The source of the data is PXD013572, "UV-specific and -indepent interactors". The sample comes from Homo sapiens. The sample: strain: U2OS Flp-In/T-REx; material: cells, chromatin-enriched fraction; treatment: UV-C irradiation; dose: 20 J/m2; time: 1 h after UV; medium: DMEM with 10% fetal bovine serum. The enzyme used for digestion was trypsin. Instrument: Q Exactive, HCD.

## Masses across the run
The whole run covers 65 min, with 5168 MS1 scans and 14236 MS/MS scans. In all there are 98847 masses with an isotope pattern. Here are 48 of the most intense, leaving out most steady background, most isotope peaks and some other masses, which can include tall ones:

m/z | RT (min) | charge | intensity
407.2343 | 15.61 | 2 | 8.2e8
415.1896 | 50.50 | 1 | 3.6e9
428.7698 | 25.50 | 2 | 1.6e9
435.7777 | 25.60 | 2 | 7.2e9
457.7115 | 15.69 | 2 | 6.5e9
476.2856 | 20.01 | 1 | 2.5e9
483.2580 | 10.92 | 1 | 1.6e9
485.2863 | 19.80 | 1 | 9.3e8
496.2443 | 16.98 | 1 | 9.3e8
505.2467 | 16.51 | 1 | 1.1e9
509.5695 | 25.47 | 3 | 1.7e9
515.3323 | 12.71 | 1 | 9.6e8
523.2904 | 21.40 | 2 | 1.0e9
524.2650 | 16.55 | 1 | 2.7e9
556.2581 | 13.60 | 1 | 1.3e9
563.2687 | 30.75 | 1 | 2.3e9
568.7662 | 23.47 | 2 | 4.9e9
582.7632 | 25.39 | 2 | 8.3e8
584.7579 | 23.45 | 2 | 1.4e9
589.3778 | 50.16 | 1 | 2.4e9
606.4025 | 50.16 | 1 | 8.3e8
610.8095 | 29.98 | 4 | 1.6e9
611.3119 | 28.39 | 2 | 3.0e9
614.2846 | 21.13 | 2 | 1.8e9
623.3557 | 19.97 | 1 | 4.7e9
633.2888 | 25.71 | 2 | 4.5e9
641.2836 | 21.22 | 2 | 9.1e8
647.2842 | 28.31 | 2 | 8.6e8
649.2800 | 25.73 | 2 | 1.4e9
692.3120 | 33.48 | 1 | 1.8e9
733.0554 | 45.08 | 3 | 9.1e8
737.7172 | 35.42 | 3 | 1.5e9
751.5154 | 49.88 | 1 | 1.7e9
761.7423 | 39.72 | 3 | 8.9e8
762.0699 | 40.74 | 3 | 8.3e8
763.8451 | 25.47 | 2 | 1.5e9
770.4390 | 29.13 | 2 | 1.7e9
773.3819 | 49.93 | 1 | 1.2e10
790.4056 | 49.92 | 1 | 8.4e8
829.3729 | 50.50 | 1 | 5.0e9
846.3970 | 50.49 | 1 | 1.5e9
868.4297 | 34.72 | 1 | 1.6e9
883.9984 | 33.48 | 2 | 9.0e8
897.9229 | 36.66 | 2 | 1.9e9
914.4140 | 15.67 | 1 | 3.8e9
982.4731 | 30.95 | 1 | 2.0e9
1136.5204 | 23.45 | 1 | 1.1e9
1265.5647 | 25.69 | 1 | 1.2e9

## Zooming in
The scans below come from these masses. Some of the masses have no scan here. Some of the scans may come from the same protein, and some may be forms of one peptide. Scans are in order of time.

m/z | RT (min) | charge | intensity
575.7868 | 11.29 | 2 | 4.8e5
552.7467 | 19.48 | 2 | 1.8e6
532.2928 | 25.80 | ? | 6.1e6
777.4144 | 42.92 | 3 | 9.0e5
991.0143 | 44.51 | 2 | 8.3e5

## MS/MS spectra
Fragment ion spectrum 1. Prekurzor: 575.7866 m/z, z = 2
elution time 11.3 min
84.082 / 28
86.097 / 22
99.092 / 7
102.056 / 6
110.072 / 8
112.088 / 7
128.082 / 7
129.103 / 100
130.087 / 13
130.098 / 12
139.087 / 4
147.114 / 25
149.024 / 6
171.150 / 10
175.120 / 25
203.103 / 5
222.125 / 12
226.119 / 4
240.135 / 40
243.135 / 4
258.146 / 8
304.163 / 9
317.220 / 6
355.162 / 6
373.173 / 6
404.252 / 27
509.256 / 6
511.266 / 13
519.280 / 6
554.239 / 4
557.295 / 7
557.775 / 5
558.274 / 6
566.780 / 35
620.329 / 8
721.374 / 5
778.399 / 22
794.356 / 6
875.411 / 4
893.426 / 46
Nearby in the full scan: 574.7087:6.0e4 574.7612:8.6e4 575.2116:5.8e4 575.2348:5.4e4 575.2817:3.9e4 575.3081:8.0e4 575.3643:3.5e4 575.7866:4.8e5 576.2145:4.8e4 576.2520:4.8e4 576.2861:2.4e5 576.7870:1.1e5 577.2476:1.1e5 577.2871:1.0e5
Peaks accounted for: 84.082 = immonium K-NH3 | 86.097 = immonium L/I | 102.056 = a1 | 129.103 = y1-H2O | 130.087 = y1-NH3 | 147.114 = y1 | 203.103 = TT internal | 240.135 = b2-H2O | 258.146 = b2 | 317.220 = y3 | 355.162 = b3-H2O | 373.173 = b3 | 404.252 = y4 | 511.266 = y10++ | 519.280 = y5 | 566.780 = prec-H2O++ | 620.329 = y6 | 721.374 = y7 | 778.399 = y8 | 875.411 = y9-H2O | 893.426 = y9
Sequence: EKDGTTDSGIK
Probability: 99%

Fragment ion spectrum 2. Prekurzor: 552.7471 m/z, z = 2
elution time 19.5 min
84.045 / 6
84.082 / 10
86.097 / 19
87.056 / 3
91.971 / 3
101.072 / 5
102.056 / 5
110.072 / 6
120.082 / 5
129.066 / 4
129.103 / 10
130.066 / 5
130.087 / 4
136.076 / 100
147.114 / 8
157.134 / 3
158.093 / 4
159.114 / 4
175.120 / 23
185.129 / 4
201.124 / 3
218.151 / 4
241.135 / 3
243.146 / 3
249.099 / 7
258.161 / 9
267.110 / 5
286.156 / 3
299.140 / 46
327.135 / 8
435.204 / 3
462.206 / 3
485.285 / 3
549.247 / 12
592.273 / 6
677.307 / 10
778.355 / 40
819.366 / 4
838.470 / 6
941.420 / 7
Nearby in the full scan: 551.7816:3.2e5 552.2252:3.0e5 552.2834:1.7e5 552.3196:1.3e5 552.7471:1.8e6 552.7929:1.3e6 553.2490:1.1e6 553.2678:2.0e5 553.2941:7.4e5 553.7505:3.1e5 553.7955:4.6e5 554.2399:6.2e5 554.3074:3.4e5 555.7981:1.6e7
Peaks accounted for: 84.045 = immonium E-H2O | 87.056 = immonium N | 101.072 = immonium Q | 102.056 = immonium E | 136.076 = immonium Y | 158.093 = y1-NH3 | 175.120 = y1 | 286.156 = y2-H2O | 299.140 = a2 | 327.135 = b2 | 435.204 = y3 | 462.206 = y7-H2O++ | 549.247 = y4 | 677.307 = y5 | 778.355 = y6 | 941.420 = y7
Sequence: YYTQNMER
Probability: 99%

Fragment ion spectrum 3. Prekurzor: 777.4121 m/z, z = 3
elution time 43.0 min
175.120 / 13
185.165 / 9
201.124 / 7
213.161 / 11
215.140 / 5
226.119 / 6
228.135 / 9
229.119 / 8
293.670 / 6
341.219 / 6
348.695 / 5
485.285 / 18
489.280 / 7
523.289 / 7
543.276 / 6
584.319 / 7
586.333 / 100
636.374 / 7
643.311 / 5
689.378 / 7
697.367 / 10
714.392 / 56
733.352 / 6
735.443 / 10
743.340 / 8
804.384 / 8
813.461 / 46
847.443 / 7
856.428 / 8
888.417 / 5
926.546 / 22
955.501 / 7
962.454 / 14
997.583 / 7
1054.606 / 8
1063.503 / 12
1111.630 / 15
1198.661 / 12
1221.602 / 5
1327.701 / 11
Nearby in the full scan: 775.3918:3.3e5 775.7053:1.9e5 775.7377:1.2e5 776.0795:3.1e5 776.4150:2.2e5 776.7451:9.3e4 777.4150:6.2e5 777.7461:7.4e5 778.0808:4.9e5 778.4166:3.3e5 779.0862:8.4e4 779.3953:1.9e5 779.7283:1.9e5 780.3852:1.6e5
Peaks accounted for: 175.120 = y1 | 523.289 = b5 | 636.374 = b6 | 733.352 = y6 | 735.443 = b7 | 804.384 = y7 | 888.417 = y8-NH3 | 962.454 = y9 | 1063.503 = y10
Sequence: PSPQLLVLFGSQTGTAQDVSER
Probability: 90%

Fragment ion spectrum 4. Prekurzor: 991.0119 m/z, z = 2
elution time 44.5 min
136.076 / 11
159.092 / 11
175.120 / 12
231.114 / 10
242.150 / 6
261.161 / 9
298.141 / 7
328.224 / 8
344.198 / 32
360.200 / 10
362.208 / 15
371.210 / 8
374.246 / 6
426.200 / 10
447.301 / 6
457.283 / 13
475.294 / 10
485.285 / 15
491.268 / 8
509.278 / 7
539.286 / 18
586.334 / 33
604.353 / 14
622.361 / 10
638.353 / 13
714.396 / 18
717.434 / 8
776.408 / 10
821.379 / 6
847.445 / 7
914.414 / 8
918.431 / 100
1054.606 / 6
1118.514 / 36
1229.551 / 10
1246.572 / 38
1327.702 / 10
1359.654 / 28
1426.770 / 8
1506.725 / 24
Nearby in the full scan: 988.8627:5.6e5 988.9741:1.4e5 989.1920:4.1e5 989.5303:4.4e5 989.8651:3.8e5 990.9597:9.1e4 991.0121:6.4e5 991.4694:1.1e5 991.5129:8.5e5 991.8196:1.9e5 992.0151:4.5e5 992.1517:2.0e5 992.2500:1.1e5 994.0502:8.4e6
Peaks accounted for: 175.120 = y1 | 231.114 = b2-H2O | 242.150 = LQ internal | 261.161 = LF internal | 298.141 = EAP internal | 328.224 = TLL internal | 344.198 = b3-H2O | 360.200 = y3 | 362.208 = b3 | 374.246 = LLF internal | 426.200 = QEAP internal | 447.301 = a4 | 457.283 = b4-H2O | 475.294 = b4 | 604.353 = b5-H2O | 622.361 = b5 | 717.434 = b6-H2O | 821.379 = y8 | 918.431 = y9 | 1118.514 = y11 | 1229.551 = y12-NH3 | 1246.572 = y12 | 1359.654 = y13 | 1506.725 = y14
Sequence: FTLLFLQEAPSTGSEGQR
Probability: 99%

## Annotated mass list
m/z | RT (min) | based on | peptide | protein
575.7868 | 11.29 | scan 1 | EKDGTTDSGIK | RBM22
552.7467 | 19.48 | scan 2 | YYTQNMER | RBM22
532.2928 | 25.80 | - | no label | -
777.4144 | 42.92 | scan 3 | PSPQLLVLFGSQTGTAQDVSER | NDOR1
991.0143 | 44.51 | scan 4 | FTLLFLQEAPSTGSEGQR | NDOR1

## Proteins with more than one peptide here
- Scans 1 and 2: 2 peptides of Pre-mRNA-splicing factor RBM22 (RBM22, Q9NW64). These scans cover residues 116-123 and 314-324 of its 420 residues.
- Scans 3 and 4: 2 peptides of NADPH-dependent diflavin oxidoreductase 1 (NDOR1, Q9UHB4). These scans cover residues 2-23 and 176-193 of its 597 residues.